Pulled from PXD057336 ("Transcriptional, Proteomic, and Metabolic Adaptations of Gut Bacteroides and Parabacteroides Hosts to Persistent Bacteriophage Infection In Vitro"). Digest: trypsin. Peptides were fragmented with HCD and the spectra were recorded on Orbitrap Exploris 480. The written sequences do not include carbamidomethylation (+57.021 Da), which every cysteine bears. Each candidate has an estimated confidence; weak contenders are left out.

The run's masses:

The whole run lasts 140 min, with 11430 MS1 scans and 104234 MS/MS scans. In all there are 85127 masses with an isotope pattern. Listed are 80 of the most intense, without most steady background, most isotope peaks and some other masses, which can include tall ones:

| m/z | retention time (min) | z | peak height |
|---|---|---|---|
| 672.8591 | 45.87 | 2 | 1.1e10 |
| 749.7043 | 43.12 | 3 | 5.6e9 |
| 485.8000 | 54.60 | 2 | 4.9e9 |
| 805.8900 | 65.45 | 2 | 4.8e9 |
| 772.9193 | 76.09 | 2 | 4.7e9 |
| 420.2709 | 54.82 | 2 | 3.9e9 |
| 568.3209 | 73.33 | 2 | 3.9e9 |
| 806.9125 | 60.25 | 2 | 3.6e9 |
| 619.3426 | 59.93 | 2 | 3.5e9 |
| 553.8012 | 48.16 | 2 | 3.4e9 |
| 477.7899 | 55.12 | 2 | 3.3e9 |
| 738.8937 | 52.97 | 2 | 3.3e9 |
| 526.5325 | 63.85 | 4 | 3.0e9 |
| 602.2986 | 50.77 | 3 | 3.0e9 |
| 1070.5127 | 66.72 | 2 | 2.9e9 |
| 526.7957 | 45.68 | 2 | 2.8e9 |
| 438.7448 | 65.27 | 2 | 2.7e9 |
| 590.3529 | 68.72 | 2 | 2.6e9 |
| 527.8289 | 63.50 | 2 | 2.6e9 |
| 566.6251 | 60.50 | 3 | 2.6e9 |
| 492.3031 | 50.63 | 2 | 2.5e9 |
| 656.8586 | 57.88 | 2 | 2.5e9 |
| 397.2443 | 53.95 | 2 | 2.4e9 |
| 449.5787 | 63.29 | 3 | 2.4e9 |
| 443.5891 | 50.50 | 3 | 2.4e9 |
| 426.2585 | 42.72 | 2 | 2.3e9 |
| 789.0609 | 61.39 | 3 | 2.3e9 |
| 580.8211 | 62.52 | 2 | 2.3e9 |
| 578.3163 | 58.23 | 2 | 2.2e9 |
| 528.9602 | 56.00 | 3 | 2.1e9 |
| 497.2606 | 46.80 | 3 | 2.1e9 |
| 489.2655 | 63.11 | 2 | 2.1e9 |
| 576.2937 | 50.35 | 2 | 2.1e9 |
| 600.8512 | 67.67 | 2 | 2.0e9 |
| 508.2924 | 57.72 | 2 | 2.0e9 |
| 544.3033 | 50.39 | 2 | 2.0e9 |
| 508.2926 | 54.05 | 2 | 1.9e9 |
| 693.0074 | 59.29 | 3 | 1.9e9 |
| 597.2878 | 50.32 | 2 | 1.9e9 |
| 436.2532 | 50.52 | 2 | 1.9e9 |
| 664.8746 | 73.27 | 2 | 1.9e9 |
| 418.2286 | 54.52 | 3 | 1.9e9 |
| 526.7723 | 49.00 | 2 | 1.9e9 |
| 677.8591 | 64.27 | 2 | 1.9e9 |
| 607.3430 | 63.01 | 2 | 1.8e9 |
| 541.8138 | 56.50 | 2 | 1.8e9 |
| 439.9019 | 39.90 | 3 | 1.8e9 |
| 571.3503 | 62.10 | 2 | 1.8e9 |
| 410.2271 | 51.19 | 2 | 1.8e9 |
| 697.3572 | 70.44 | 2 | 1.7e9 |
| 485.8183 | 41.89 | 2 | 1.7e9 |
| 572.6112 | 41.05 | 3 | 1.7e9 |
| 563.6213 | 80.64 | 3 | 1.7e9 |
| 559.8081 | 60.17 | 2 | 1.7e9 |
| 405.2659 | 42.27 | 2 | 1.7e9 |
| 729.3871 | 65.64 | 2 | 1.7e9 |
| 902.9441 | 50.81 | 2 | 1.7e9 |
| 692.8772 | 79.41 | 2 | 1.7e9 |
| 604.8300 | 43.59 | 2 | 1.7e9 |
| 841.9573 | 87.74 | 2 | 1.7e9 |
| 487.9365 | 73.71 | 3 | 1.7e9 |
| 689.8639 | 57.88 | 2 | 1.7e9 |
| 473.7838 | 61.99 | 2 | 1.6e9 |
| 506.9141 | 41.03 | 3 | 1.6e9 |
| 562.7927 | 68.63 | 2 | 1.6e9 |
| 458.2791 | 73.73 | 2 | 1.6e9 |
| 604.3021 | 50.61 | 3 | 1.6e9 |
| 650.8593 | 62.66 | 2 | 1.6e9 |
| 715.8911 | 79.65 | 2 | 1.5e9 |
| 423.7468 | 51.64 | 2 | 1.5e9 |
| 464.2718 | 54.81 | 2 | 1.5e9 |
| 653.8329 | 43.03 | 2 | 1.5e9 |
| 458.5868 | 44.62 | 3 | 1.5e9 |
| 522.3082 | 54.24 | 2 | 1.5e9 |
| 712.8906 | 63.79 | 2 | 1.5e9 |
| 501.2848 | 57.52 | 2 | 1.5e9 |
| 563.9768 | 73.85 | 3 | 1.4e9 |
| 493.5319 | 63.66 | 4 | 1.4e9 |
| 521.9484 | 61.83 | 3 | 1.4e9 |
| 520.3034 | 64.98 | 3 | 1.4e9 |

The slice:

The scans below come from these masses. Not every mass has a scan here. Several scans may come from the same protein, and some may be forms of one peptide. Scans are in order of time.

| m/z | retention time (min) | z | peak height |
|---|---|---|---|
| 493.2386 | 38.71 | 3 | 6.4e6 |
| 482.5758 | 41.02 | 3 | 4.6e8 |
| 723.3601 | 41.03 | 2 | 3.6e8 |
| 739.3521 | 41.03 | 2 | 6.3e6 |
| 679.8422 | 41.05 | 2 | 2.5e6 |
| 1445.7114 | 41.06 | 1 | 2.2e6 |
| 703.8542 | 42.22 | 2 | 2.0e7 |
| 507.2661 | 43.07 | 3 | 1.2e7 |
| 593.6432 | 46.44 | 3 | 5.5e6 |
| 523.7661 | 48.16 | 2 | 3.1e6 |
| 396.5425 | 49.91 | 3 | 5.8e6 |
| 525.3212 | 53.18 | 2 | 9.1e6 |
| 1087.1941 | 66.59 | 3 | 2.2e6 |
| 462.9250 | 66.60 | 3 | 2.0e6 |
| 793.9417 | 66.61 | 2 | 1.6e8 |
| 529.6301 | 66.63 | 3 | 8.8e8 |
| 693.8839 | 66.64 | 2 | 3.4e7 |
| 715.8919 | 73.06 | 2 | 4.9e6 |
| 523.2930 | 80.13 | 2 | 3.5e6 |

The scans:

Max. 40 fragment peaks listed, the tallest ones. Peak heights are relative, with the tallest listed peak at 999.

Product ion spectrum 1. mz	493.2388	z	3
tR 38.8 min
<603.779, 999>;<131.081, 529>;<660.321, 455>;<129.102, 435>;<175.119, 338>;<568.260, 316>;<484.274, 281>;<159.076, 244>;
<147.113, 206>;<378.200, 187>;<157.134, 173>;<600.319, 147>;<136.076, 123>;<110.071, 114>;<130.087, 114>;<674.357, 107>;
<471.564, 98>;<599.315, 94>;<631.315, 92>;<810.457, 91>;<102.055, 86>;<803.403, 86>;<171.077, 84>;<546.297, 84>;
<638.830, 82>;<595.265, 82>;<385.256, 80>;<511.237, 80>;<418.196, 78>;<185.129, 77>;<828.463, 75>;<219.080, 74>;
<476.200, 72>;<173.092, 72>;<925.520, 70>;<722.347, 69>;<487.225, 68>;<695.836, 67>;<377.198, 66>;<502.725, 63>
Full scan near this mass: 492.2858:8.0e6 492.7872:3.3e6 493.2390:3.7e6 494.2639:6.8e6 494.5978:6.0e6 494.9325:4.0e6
Peak labels:
m/z 175.119: y1+
m/z 546.297: y4+
m/z 674.357: y5+
m/z 803.403: y6+
m/z 511.237: y7++
m/z 568.260: y8++
m/z 603.779: y9++
m/z 660.321: y10++
m/z 695.836: y11++
m/z 159.076: b2+
m/z 502.725: y7-NH3++
m/z 595.265: y9-NH3++
m/z 131.081: a2+
m/z 157.134: int AI-CO
m/z 185.129: int AI
m/z 102.055: immonium E
Proposed peptide: SAIANW[Dioxidation]EQKNER
Reliability: probable, 90%
Other possibilities: none close
Protein: Large ribosomal subunit protein uL22 (rplV, A0A3E4L2D6, Bacteroides intestinalis)

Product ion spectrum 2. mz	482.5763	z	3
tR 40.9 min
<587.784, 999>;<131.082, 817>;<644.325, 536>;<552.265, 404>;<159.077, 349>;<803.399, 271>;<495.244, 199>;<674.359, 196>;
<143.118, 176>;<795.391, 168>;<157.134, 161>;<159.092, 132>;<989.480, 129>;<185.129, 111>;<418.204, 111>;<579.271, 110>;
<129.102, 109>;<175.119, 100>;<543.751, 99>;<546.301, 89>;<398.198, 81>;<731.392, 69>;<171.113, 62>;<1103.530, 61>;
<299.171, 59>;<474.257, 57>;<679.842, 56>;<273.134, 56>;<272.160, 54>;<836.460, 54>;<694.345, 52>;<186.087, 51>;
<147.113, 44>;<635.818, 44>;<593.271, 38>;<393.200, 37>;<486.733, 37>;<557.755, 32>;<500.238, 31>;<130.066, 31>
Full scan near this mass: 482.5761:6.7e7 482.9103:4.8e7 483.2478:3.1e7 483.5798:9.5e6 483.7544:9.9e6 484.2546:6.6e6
Relative to scan 1, this peptide measures about 31.99 Da lighter. The peaks in common include that scan's b2+, y1+, y4+, y5+ and y6+. Moved by the same mass, divided by the ion's charge: scan 1's y7++ to 495.244, y8++ to 552.265, y9++ to 587.784, y10++ to 644.325, y11++ to 679.842.
Peak labels:
m/z 175.119: y1+
m/z 418.204: y3+
m/z 546.301: y4+
m/z 674.359: y5+
m/z 803.399: y6+
m/z 989.480: y7+
m/z 495.244: y7++
m/z 1103.530: y8+
m/z 552.265: y8++
m/z 587.784: y9++
m/z 644.325: y10++
m/z 679.842: y11++
m/z 159.077: b2+
m/z 272.160: b3+
m/z 393.200: y6-H2O++
m/z 486.733: y7-NH3++
m/z 543.751: y8-NH3++
m/z 579.271: y9-NH3++
m/z 635.818: y10-NH3++
m/z 131.082: a2+
m/z 157.134: int AI-CO
m/z 185.129: int AI
m/z 186.087: int AN
m/z 299.171: int IAN
m/z 159.092: immonium W
Proposed peptide: SAIANWEQKNER
Reliability: confident, 99%
Other possibilities: none close
Protein: Large ribosomal subunit protein uL22 (rplV, A0A3E4L2D6, Bacteroides intestinalis)

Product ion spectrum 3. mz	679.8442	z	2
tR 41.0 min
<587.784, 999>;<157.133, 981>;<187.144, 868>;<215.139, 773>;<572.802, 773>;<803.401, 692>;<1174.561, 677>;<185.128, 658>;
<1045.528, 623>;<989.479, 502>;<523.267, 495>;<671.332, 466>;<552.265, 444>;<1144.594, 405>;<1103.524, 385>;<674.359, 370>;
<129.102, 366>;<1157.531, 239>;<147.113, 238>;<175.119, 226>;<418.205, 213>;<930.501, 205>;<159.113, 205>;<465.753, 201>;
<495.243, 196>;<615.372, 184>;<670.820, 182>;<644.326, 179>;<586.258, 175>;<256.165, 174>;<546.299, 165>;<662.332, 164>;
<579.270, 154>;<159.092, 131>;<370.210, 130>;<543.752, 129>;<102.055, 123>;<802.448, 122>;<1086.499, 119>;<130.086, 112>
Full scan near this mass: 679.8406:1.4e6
Against scan 2, this peptide measures about 87.03 Da lighter. The two peak together, so the shorter may have broken off the longer in the ion source. Recurring here: scan 2's y5+, y6+, y7+, y7++, y8+, y8++, y9++ and y10++. Shifted by that mass: that scan's b3+ to 185.128 (b2+ here).
Peak labels:
m/z 175.119: y1+
m/z 418.205: y3+
m/z 546.299: y4+
m/z 674.359: y5+
m/z 803.401: y6+
m/z 989.479: y7+
m/z 495.243: y7++
m/z 1103.524: y8+
m/z 552.265: y8++
m/z 1174.561: y9+
m/z 587.784: y9++
m/z 644.326: y10++
m/z 185.128: b2+
m/z 256.165: b3+
m/z 370.210: b4+
m/z 1086.499: y8-NH3+
m/z 543.752: y8-NH3++
m/z 1157.531: y9-NH3+
m/z 579.270: y9-NH3++
m/z 157.133: a2+
m/z 671.332: p-NH3++
m/z 102.055: immonium E
m/z 159.092: immonium W
Proposed peptide: AIANWEQKNER
Reliability: confident, 99%
Other possibilities: none close
Protein: Large ribosomal subunit protein uL22 (rplV, A0A3E4L2D6, Bacteroides intestinalis)

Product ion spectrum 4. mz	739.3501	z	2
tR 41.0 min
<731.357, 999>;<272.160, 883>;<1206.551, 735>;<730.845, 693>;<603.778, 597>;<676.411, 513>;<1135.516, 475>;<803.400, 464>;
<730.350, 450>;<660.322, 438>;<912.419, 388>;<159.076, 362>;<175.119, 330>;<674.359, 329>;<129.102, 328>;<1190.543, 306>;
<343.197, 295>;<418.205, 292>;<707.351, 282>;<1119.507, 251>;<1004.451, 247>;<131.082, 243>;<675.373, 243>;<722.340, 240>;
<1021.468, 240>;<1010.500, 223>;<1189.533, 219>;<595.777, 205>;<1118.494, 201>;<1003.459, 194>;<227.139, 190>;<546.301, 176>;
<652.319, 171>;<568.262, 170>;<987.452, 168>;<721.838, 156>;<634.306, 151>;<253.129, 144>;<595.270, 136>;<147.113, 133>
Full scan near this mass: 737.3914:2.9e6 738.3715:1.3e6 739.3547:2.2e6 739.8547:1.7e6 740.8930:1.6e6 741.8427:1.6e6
The same neutral mass as scan 1, at another charge, but 2 min later. The peaks in common include scan 1's b2+, y1+, y4+, y5+, y6+, y8++, y9++ and y10++.
Peak labels:
m/z 175.119: y1+
m/z 418.205: y3+
m/z 546.301: y4+
m/z 674.359: y5+
m/z 803.400: y6+
m/z 1021.468: y7+
m/z 1135.516: y8+
m/z 568.262: y8++
m/z 1206.551: y9+
m/z 603.778: y9++
m/z 660.322: y10++
m/z 159.076: b2+
m/z 272.160: b3+
m/z 343.197: b4+
m/z 1003.459: y7-H2O+
m/z 1004.451: y7-NH3+
m/z 1118.494: y8-NH3+
m/z 1189.533: y9-NH3+
m/z 595.270: y9-NH3++
m/z 131.082: a2+
m/z 730.350: p-H2O++
m/z 730.845: p-NH3++
m/z 1119.507: y8-NH3+ M+1
m/z 1190.543: y9-NH3+ M+1
Proposed peptide: SAIANW[Dioxidation]EQKNER
Reliability: probable, 90%
Other possibilities: none close
Protein: Large ribosomal subunit protein uL22 (rplV, A0A3E4L2D6, Bacteroides intestinalis)

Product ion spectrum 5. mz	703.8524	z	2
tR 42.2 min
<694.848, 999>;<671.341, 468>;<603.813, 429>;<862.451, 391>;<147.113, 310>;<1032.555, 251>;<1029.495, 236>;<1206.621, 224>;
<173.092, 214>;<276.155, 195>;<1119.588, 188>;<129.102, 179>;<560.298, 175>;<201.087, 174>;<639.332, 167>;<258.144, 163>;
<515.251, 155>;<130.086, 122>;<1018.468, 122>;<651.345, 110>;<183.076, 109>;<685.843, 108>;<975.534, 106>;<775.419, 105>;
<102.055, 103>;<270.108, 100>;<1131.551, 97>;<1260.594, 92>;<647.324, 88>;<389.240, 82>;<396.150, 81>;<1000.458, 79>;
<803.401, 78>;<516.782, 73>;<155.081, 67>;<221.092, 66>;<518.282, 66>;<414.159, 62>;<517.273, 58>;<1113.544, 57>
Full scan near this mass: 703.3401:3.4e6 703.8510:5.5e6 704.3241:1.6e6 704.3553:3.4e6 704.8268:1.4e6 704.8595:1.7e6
Peak labels:
m/z 147.113: y1+
m/z 276.155: y2+
m/z 389.240: y3+
m/z 518.282: y4+
m/z 647.324: y5+
m/z 775.419: y6+
m/z 862.451: y7+
m/z 975.534: y8+
m/z 1032.555: y9+
m/z 516.782: y9++
m/z 1119.588: y10+
m/z 560.298: y10++
m/z 1206.621: y11+
m/z 603.813: y11++
m/z 639.332: y12++
m/z 201.087: b2+
m/z 1018.468: b10+
m/z 1131.551: b11+
m/z 1260.594: b12+
m/z 129.102: y1-H2O+
m/z 130.086: y1-NH3+
m/z 258.144: y2-H2O+
m/z 183.076: b2-H2O+
m/z 270.108: b3-H2O+
m/z 414.159: b5-H2O+
m/z 1000.458: b10-H2O+
m/z 1113.544: b11-H2O+
m/z 102.055: a1+
m/z 173.092: a2+
m/z 694.848: p-H2O++
Proposed peptide: EASSGLSKEEIEK
Reliability: confident, 99%
Other possibilities: none close
Protein: Chaperone protein DnaK (dnaK, A0A6N2W131, Bacteroides intestinalis)

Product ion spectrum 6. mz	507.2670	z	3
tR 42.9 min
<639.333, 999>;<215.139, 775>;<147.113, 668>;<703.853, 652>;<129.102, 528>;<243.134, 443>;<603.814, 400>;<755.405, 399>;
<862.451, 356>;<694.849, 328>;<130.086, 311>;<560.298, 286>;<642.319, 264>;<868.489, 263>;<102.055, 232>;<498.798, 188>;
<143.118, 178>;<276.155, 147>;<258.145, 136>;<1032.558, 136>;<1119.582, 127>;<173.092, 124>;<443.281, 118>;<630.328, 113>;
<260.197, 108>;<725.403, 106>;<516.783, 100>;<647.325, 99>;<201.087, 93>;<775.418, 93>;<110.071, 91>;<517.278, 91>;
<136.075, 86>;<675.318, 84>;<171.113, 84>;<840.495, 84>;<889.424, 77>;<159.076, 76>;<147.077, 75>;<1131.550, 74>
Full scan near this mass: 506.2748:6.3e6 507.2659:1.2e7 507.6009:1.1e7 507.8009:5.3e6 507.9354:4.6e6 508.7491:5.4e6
Compared with scan 5, this peptide measures about 113.09 Da heavier. The peaks in common include that scan's y6+, y7+, y9+, y9++, y10+, y10++, y11++ and y12++. Moved by the same mass: that scan's b10+ to 1131.550 (b11+ here).
Peak labels:
m/z 147.113: y1+
m/z 276.155: y2+
m/z 647.325: y5+
m/z 775.418: y6+
m/z 862.451: y7+
m/z 1032.558: y9+
m/z 516.783: y9++
m/z 1119.582: y10+
m/z 560.298: y10++
m/z 603.814: y11++
m/z 639.333: y12++
m/z 703.853: y13++
m/z 243.134: b2+
m/z 1131.550: b11+
m/z 129.102: y1-H2O+
m/z 130.086: y1-NH3+
m/z 258.145: y2-H2O+
m/z 630.328: y12-H2O++
m/z 694.849: y13-H2O++
m/z 215.139: a2+
m/z 143.118: int GL-CO
m/z 159.076: int AS
m/z 171.113: int GL
m/z 173.092: int EA-CO
m/z 201.087: int EA
m/z 102.055: immonium E
Proposed peptide: IEASSGLSKEEIEK
Reliability: confident, 99%
Other possibilities: none close
Protein: Chaperone protein DnaK (dnaK, A0A6N2W131, Bacteroides intestinalis)

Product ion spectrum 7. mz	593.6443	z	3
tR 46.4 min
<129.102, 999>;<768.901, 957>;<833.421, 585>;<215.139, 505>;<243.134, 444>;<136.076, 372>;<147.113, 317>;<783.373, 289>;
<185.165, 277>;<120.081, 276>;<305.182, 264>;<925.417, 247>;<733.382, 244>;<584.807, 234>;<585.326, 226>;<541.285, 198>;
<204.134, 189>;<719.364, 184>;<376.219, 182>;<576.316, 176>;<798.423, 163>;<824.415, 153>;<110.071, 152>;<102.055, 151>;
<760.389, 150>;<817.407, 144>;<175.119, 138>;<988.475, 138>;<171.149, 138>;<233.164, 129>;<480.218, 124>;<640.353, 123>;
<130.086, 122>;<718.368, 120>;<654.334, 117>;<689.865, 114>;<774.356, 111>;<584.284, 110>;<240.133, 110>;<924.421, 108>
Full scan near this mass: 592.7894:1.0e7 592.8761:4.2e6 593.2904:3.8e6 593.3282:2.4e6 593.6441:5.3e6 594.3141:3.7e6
Compared with scan 6, this peptide measures about 259.13 Da heavier. Shared peaks include that scan's b2+ and y1+. Moved by the same mass, divided by the ion's charge: scan 6's y10++ to 689.865 (y12++ here), y11++ to 733.382 (y13++ here), y12++ to 768.901 (y14++ here), y13++ to 833.421 (y15++ here).
Peak labels:
m/z 147.113: y1+
m/z 689.865: y12++
m/z 733.382: y13++
m/z 768.901: y14++
m/z 833.421: y15++
m/z 243.134: b2+
m/z 129.102: y1-H2O+
m/z 130.086: y1-NH3+
m/z 760.389: y6-NH3+
m/z 824.415: y15-H2O++
m/z 215.139: a2+
m/z 102.055: immonium E
Proposed peptide: IEASSGLSKEEIEKMK
Reliability: probable, 90%
Other possibilities: none close
Protein: Chaperone protein DnaK (dnaK, A0A6N2W131, Bacteroides intestinalis)

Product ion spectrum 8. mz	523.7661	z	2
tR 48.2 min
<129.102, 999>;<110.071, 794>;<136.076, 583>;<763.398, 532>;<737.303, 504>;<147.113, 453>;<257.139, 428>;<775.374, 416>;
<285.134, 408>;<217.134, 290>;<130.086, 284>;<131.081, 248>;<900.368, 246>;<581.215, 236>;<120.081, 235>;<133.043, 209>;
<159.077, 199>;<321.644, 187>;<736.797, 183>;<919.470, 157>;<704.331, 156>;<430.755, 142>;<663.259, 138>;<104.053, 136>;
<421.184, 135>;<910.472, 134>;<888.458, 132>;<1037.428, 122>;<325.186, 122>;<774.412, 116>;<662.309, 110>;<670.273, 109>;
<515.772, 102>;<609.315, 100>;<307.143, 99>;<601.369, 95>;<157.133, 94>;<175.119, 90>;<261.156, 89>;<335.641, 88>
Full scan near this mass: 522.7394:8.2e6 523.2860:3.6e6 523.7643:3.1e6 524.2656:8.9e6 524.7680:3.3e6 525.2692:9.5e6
Relative to scan 2, the neutral mass is about 399.19 Da lighter. Recurring here: that scan's b2+. Moved by the same mass: scan 2's y4+ to 147.113 (y1+ here), y8+ to 704.331 (y5+ here).
Peak labels:
m/z 147.113: y1+
m/z 704.331: y5+
m/z 775.374: y6+
m/z 888.458: y7+
m/z 159.077: b2+
m/z 129.102: y1-H2O+
m/z 130.086: y1-NH3+
m/z 325.186: b4-H2O+
m/z 131.081: a2+
Proposed peptide: SAIANWEQK
Reliability: confident, 99%
Other possibilities: none close
Protein: Large ribosomal subunit protein uL22 (rplV, A0A3E4L2D6, Bacteroides intestinalis)

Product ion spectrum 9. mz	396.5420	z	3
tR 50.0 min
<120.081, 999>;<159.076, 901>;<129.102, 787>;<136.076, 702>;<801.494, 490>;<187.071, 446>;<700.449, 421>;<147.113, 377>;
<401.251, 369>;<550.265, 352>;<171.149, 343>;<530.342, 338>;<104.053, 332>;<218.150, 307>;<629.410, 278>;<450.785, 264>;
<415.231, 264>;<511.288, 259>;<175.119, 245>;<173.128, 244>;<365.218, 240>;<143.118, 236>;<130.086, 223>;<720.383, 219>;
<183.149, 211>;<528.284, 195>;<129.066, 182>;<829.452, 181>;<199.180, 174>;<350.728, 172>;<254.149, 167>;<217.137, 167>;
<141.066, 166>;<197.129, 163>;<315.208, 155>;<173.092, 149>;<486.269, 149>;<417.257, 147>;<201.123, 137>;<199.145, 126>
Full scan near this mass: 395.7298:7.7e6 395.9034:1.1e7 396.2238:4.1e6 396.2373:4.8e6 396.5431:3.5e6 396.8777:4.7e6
Peak labels:
m/z 147.113: y1+
m/z 218.150: y2+
m/z 365.218: y3+
m/z 528.284: y4+
m/z 129.102: y1-H2O+
m/z 130.086: y1-NH3+
m/z 201.123: y2-NH3+
m/z 511.288: b5-H2O+
m/z 173.092: a2+
m/z 104.053: immonium M
m/z 120.081: immonium F
m/z 136.076: immonium Y
Proposed peptide: EALKSMYFAK
Reliability: probable, 90%
Other possibilities: none close
Protein: Large ribosomal subunit protein uL22 (rplV, A0A3E4L2D6, Bacteroides intestinalis)
Likely also present: DAVVTAVINKR (3+, m/z 395.90): y1+ 175.119, b2+ 187.071, y3+ 417.257, y4+ 530.342, y5+ 629.410, y6+ 700.449, y7+ 801.494

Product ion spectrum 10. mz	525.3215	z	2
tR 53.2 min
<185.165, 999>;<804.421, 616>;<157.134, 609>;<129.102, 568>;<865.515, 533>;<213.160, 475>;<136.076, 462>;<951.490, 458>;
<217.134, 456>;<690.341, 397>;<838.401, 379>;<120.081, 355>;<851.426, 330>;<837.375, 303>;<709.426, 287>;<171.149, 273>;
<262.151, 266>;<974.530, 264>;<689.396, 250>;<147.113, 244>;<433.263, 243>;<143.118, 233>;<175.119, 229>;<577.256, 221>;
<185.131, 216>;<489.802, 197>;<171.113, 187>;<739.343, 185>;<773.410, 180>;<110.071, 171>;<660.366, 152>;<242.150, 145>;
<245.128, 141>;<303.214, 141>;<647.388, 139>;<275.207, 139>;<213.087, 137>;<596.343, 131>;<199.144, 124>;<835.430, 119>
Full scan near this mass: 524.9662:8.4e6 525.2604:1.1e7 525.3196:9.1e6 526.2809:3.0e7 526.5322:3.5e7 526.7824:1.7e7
Peak labels:
m/z 147.113: y1+
m/z 596.343: y5+
m/z 709.426: y6+
m/z 865.515: y8+
m/z 433.263: y8++
m/z 489.802: y9++
m/z 185.131: b2+
m/z 242.150: b3+
m/z 129.102: y1-H2O+
m/z 157.134: a2+
m/z 120.081: immonium F
Proposed peptide: ALGVLKFSSK
Reliability: confident, 99%
Other possibilities: none close
Protein: Large ribosomal subunit protein uL22 (rplV, A0A3E4L2D6, Bacteroides intestinalis)

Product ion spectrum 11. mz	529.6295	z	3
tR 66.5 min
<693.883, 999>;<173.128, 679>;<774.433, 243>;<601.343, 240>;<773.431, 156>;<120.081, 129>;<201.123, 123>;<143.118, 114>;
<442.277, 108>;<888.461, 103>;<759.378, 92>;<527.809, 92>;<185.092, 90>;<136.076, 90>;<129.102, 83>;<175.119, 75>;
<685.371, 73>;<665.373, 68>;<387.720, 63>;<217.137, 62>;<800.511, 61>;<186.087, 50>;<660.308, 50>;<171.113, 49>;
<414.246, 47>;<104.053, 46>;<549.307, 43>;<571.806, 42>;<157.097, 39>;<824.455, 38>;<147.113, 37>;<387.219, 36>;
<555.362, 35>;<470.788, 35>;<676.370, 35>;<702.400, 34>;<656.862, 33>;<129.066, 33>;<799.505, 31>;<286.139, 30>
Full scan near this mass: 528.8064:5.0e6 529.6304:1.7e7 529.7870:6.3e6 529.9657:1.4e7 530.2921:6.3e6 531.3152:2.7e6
Peak labels:
m/z 175.119: y1+
m/z 414.246: y8++
m/z 470.788: y9++
m/z 527.809: y10++
m/z 601.343: y11++
m/z 665.373: y12++
m/z 693.883: y13++
m/z 201.123: b2+
m/z 656.862: y12-NH3++
m/z 685.371: y13-NH3++
m/z 173.128: a2+
m/z 186.087: int GQ
m/z 120.081: immonium F
Proposed peptide: SIGQFNLSGIAPARR
Reliability: confident, 99%
Other possibilities: none close
Protein: Chaperone protein DnaK (dnaK, A0A6N2W131, Bacteroides intestinalis)
Likely also present: AVDAM[Oxidation]IPIGR (2+, m/z 529.79): b2+ 171.113, b3+ 286.139, y4+ 442.277, y5+ 555.362, y6+ 702.400, y7+ 773.431, y8+ 888.461

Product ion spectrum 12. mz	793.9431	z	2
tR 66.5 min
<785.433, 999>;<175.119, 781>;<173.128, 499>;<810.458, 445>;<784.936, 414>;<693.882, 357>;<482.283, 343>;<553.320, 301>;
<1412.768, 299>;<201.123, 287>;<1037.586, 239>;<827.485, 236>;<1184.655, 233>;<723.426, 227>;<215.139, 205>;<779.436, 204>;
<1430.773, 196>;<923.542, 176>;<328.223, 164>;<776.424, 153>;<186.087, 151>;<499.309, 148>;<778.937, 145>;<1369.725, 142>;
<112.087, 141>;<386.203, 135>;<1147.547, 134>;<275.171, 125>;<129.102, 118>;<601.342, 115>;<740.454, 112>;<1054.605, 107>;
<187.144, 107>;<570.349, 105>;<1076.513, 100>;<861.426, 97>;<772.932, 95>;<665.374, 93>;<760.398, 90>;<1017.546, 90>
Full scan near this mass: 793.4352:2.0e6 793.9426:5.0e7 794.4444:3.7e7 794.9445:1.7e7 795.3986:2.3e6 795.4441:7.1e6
The same neutral mass as scan 11, in a different charge state and at about the same time. Shared peaks include scan 11's b2+, y1+, y11++, y12++ and y13++.
Peak labels:
m/z 175.119: y1+
m/z 499.309: y4+
m/z 570.349: y5+
m/z 740.454: y7+
m/z 827.485: y8+
m/z 1054.605: y10+
m/z 601.342: y11++
m/z 665.374: y12++
m/z 693.882: y13++
m/z 201.123: b2+
m/z 386.203: b4+
m/z 760.398: b7+
m/z 1017.546: b10+
m/z 1412.768: b14+
m/z 482.283: y4-NH3+
m/z 553.320: y5-NH3+
m/z 723.426: y7-NH3+
m/z 810.458: y8-NH3+
m/z 923.542: y9-NH3+
m/z 1037.586: y10-NH3+
m/z 1184.655: y11-NH3+
m/z 1369.725: y13-NH3+
m/z 173.128: a2+
m/z 784.936: p-H2O++
m/z 785.433: p-NH3++
m/z 186.087: int GQ
m/z 112.087: immonium R-NH3
Proposed peptide: SIGQFNLSGIAPARR
Reliability: confident, 99%
Other possibilities: none close
Protein: Chaperone protein DnaK (dnaK, A0A6N2W131, Bacteroides intestinalis)
Likely also present: TIIIANTSNM[Oxidation]PVAAR (2+, m/z 794.43): b2+ 215.139, b3+ 328.223, y8+ 861.426, y10+ 1076.513, y11+ 1147.547

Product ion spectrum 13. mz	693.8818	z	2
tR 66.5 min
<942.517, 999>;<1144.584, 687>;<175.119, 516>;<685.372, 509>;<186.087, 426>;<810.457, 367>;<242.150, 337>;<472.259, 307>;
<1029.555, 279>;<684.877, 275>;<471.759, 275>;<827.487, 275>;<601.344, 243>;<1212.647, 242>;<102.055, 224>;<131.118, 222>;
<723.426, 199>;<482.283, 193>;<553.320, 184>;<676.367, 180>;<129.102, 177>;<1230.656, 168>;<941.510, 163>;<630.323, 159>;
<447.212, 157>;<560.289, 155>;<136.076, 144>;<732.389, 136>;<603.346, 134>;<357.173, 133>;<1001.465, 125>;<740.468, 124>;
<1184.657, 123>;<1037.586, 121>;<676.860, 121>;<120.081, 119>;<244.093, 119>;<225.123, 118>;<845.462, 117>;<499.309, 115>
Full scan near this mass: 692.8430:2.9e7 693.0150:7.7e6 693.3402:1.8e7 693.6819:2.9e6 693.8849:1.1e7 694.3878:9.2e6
Against scan 12, this peptide measures about 200.12 Da lighter. The two peak together, so the shorter may have broken off the longer in the ion source. The peaks in common include scan 12's y1+, y4+, y8+ and y11++. Moved by the same mass: scan 12's b4+ to 186.087 (b2+ here), b14+ to 1212.647 (b12+ here).
Peak labels:
m/z 175.119: y1+
m/z 499.309: y4+
m/z 827.487: y8+
m/z 601.344: y11++
m/z 186.087: b2+
m/z 1212.647: b12+
m/z 482.283: y4-NH3+
m/z 553.320: y5-NH3+
m/z 723.426: y7-NH3+
m/z 810.457: y8-NH3+
m/z 1037.586: y10-NH3+
m/z 1184.657: y11-NH3+
m/z 684.877: p-H2O++
m/z 685.372: p-NH3++
m/z 242.150: int GIA
m/z 120.081: immonium F
Proposed peptide: GQFNLSGIAPARR
Reliability: probable, 90%
Other possibilities: none close
Protein: Chaperone protein DnaK (dnaK, A0A6N2W131, Bacteroides intestinalis)

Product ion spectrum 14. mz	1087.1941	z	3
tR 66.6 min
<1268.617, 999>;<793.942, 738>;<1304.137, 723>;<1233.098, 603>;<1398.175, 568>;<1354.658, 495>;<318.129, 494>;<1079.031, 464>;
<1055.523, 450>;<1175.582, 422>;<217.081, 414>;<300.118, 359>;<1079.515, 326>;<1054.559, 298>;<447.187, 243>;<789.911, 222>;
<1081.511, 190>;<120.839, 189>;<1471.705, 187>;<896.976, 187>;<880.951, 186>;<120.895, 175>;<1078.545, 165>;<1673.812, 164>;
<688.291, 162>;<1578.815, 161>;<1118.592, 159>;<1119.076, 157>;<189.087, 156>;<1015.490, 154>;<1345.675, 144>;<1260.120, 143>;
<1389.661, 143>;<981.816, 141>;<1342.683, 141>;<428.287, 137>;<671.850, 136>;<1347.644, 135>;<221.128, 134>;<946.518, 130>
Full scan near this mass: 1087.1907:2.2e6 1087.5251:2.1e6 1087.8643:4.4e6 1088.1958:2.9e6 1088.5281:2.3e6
Peak labels:
m/z 1342.683: y12+
m/z 671.850: y12++
m/z 1578.815: y14+
m/z 789.911: y14++
m/z 896.976: y16++
m/z 946.518: y17++
m/z 1054.559: y19++
m/z 1118.592: y20++
m/z 1175.582: y21++
m/z 1233.098: y22++
m/z 1268.617: y23++
m/z 1304.137: y24++
m/z 1354.658: y25++
m/z 1398.175: y26++
m/z 1471.705: y27++
m/z 217.081: b2+
m/z 318.129: b3+
m/z 1260.120: y23-NH3++
m/z 1345.675: y25-H2O++
m/z 1389.661: y26-NH3++
m/z 300.118: b3-H2O+
m/z 447.187: b4-H2O+
m/z 189.087: a2+
m/z 1081.511: p-NH3+++
Proposed peptide: SETFSTAADNQSEVTIHVLQGERPMAAQNK
Reliability: probable, 90%
Other possibilities: none close
Protein: Chaperone protein DnaK (dnaK, A0A6N2W131, Bacteroides intestinalis)

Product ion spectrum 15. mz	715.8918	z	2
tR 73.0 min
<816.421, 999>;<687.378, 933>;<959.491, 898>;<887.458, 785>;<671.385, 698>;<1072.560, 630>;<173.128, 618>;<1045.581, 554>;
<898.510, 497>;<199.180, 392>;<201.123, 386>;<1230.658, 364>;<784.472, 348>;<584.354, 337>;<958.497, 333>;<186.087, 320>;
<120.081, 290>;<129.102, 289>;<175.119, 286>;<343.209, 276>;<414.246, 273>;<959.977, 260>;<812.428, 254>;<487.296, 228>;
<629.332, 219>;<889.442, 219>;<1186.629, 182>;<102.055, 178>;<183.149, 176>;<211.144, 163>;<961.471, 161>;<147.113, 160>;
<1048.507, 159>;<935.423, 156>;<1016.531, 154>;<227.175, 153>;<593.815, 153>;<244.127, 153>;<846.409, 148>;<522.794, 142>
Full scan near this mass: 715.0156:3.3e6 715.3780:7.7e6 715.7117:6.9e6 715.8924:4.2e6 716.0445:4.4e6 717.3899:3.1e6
Compared with scan 12, this peptide measures about 156.10 Da lighter. The peaks in common include that scan's b2+ and y1+. Moved by the same mass: scan 12's y4+ to 343.209 (y3+ here), y5+ to 414.246 (y4+ here), y7+ to 584.354 (y6+ here), y8+ to 671.385 (y7+ here), y10+ to 898.510 (y9+ here).
Peak labels:
m/z 175.119: y1+
m/z 343.209: y3+
m/z 414.246: y4+
m/z 584.354: y6+
m/z 671.385: y7+
m/z 784.472: y8+
m/z 898.510: y9+
m/z 1045.581: y10+
m/z 1230.658: y12+
m/z 201.123: b2+
m/z 173.128: a2+
m/z 120.081: immonium F
Proposed peptide: SIGQFNLSGIAPAR
Reliability: confident, 99%
Other possibilities: none close
Protein: Chaperone protein DnaK (dnaK, A0A6N2W131, Bacteroides intestinalis)
Likely also present: LLNERGEFLNAAEGNEVLR (3+, m/z 715.38): b2+ 227.175, y6+ 687.378, b7+ 812.428, y7+ 816.421, y8+ 887.458, y9+ 958.497, b8+ 959.491, b10+ 1186.629

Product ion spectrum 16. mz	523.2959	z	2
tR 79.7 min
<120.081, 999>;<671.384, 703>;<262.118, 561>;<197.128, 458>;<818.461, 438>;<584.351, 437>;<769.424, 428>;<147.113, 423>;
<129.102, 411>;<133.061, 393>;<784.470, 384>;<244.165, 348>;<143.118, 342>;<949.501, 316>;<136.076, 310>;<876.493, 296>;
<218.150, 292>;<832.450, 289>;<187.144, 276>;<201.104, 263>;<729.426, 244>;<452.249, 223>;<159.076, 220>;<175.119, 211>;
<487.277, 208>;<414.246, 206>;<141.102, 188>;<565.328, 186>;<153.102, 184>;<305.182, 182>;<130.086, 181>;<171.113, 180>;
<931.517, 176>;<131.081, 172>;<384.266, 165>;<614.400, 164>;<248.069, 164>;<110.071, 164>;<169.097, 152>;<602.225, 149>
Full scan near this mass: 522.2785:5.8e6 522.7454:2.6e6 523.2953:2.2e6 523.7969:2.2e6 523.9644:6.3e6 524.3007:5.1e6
Relative to scan 15, this peptide measures about 385.19 Da lighter. Shared peaks include scan 15's y1+, y4+, y6+, y7+ and y8+.
Peak labels:
m/z 175.119: y1+
m/z 414.246: y4+
m/z 584.351: y6+
m/z 671.384: y7+
m/z 784.470: y8+
m/z 262.118: b2+
m/z 120.081: immonium F
Proposed peptide: FNLSGIAPAR
Reliability: confident, 99%
Other possibilities: none close
Protein: Chaperone protein DnaK (dnaK, A0A6N2W131, Bacteroides intestinalis)

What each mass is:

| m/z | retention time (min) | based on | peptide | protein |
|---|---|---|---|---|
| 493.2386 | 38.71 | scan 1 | SAIANW[Dioxidation]EQKNER | rplV |
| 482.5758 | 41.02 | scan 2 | SAIANWEQKNER | rplV |
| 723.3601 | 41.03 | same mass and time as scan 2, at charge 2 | SAIANWEQKNER | rplV |
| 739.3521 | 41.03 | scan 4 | SAIANW[Dioxidation]EQKNER | rplV |
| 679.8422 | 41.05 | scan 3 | AIANWEQKNER | rplV |
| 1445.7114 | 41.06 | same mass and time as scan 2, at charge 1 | SAIANWEQKNER | rplV |
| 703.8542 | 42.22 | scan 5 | EASSGLSKEEIEK | dnaK |
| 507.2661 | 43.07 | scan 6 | IEASSGLSKEEIEK | dnaK |
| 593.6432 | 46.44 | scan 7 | IEASSGLSKEEIEKMK | dnaK |
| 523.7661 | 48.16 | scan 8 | SAIANWEQK | rplV |
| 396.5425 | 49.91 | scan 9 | EALKSMYFAK | rplV |
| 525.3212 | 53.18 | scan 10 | ALGVLKFSSK | rplV |
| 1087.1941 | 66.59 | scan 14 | SETFSTAADNQSEVTIHVLQGERPMAAQNK | dnaK |
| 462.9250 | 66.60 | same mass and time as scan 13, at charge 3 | GQFNLSGIAPARR | dnaK |
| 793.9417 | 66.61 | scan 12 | SIGQFNLSGIAPARR | dnaK |
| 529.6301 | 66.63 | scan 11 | SIGQFNLSGIAPARR | dnaK |
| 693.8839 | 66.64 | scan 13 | GQFNLSGIAPARR | dnaK |
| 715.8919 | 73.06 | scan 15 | SIGQFNLSGIAPAR | dnaK |
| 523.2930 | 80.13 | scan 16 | FNLSGIAPAR | dnaK |

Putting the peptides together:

- Scans 1, 2, 3, 4, 8, 9 and 10: 5 peptides of Large ribosomal subunit protein uL22 (rplV, A0A3E4L2D6, Bacteroides intestinalis). These scans cover residues 14-23, 49-58 and 70-81 of its 136 residues.
- Scans 5, 6, 7, 11, 12, 13, 14, 15 and 16: 8 peptides of Chaperone protein DnaK (dnaK, A0A6N2W131, Bacteroides intestinalis). These scans cover residues 417-461 and 495-510 of its 639 residues.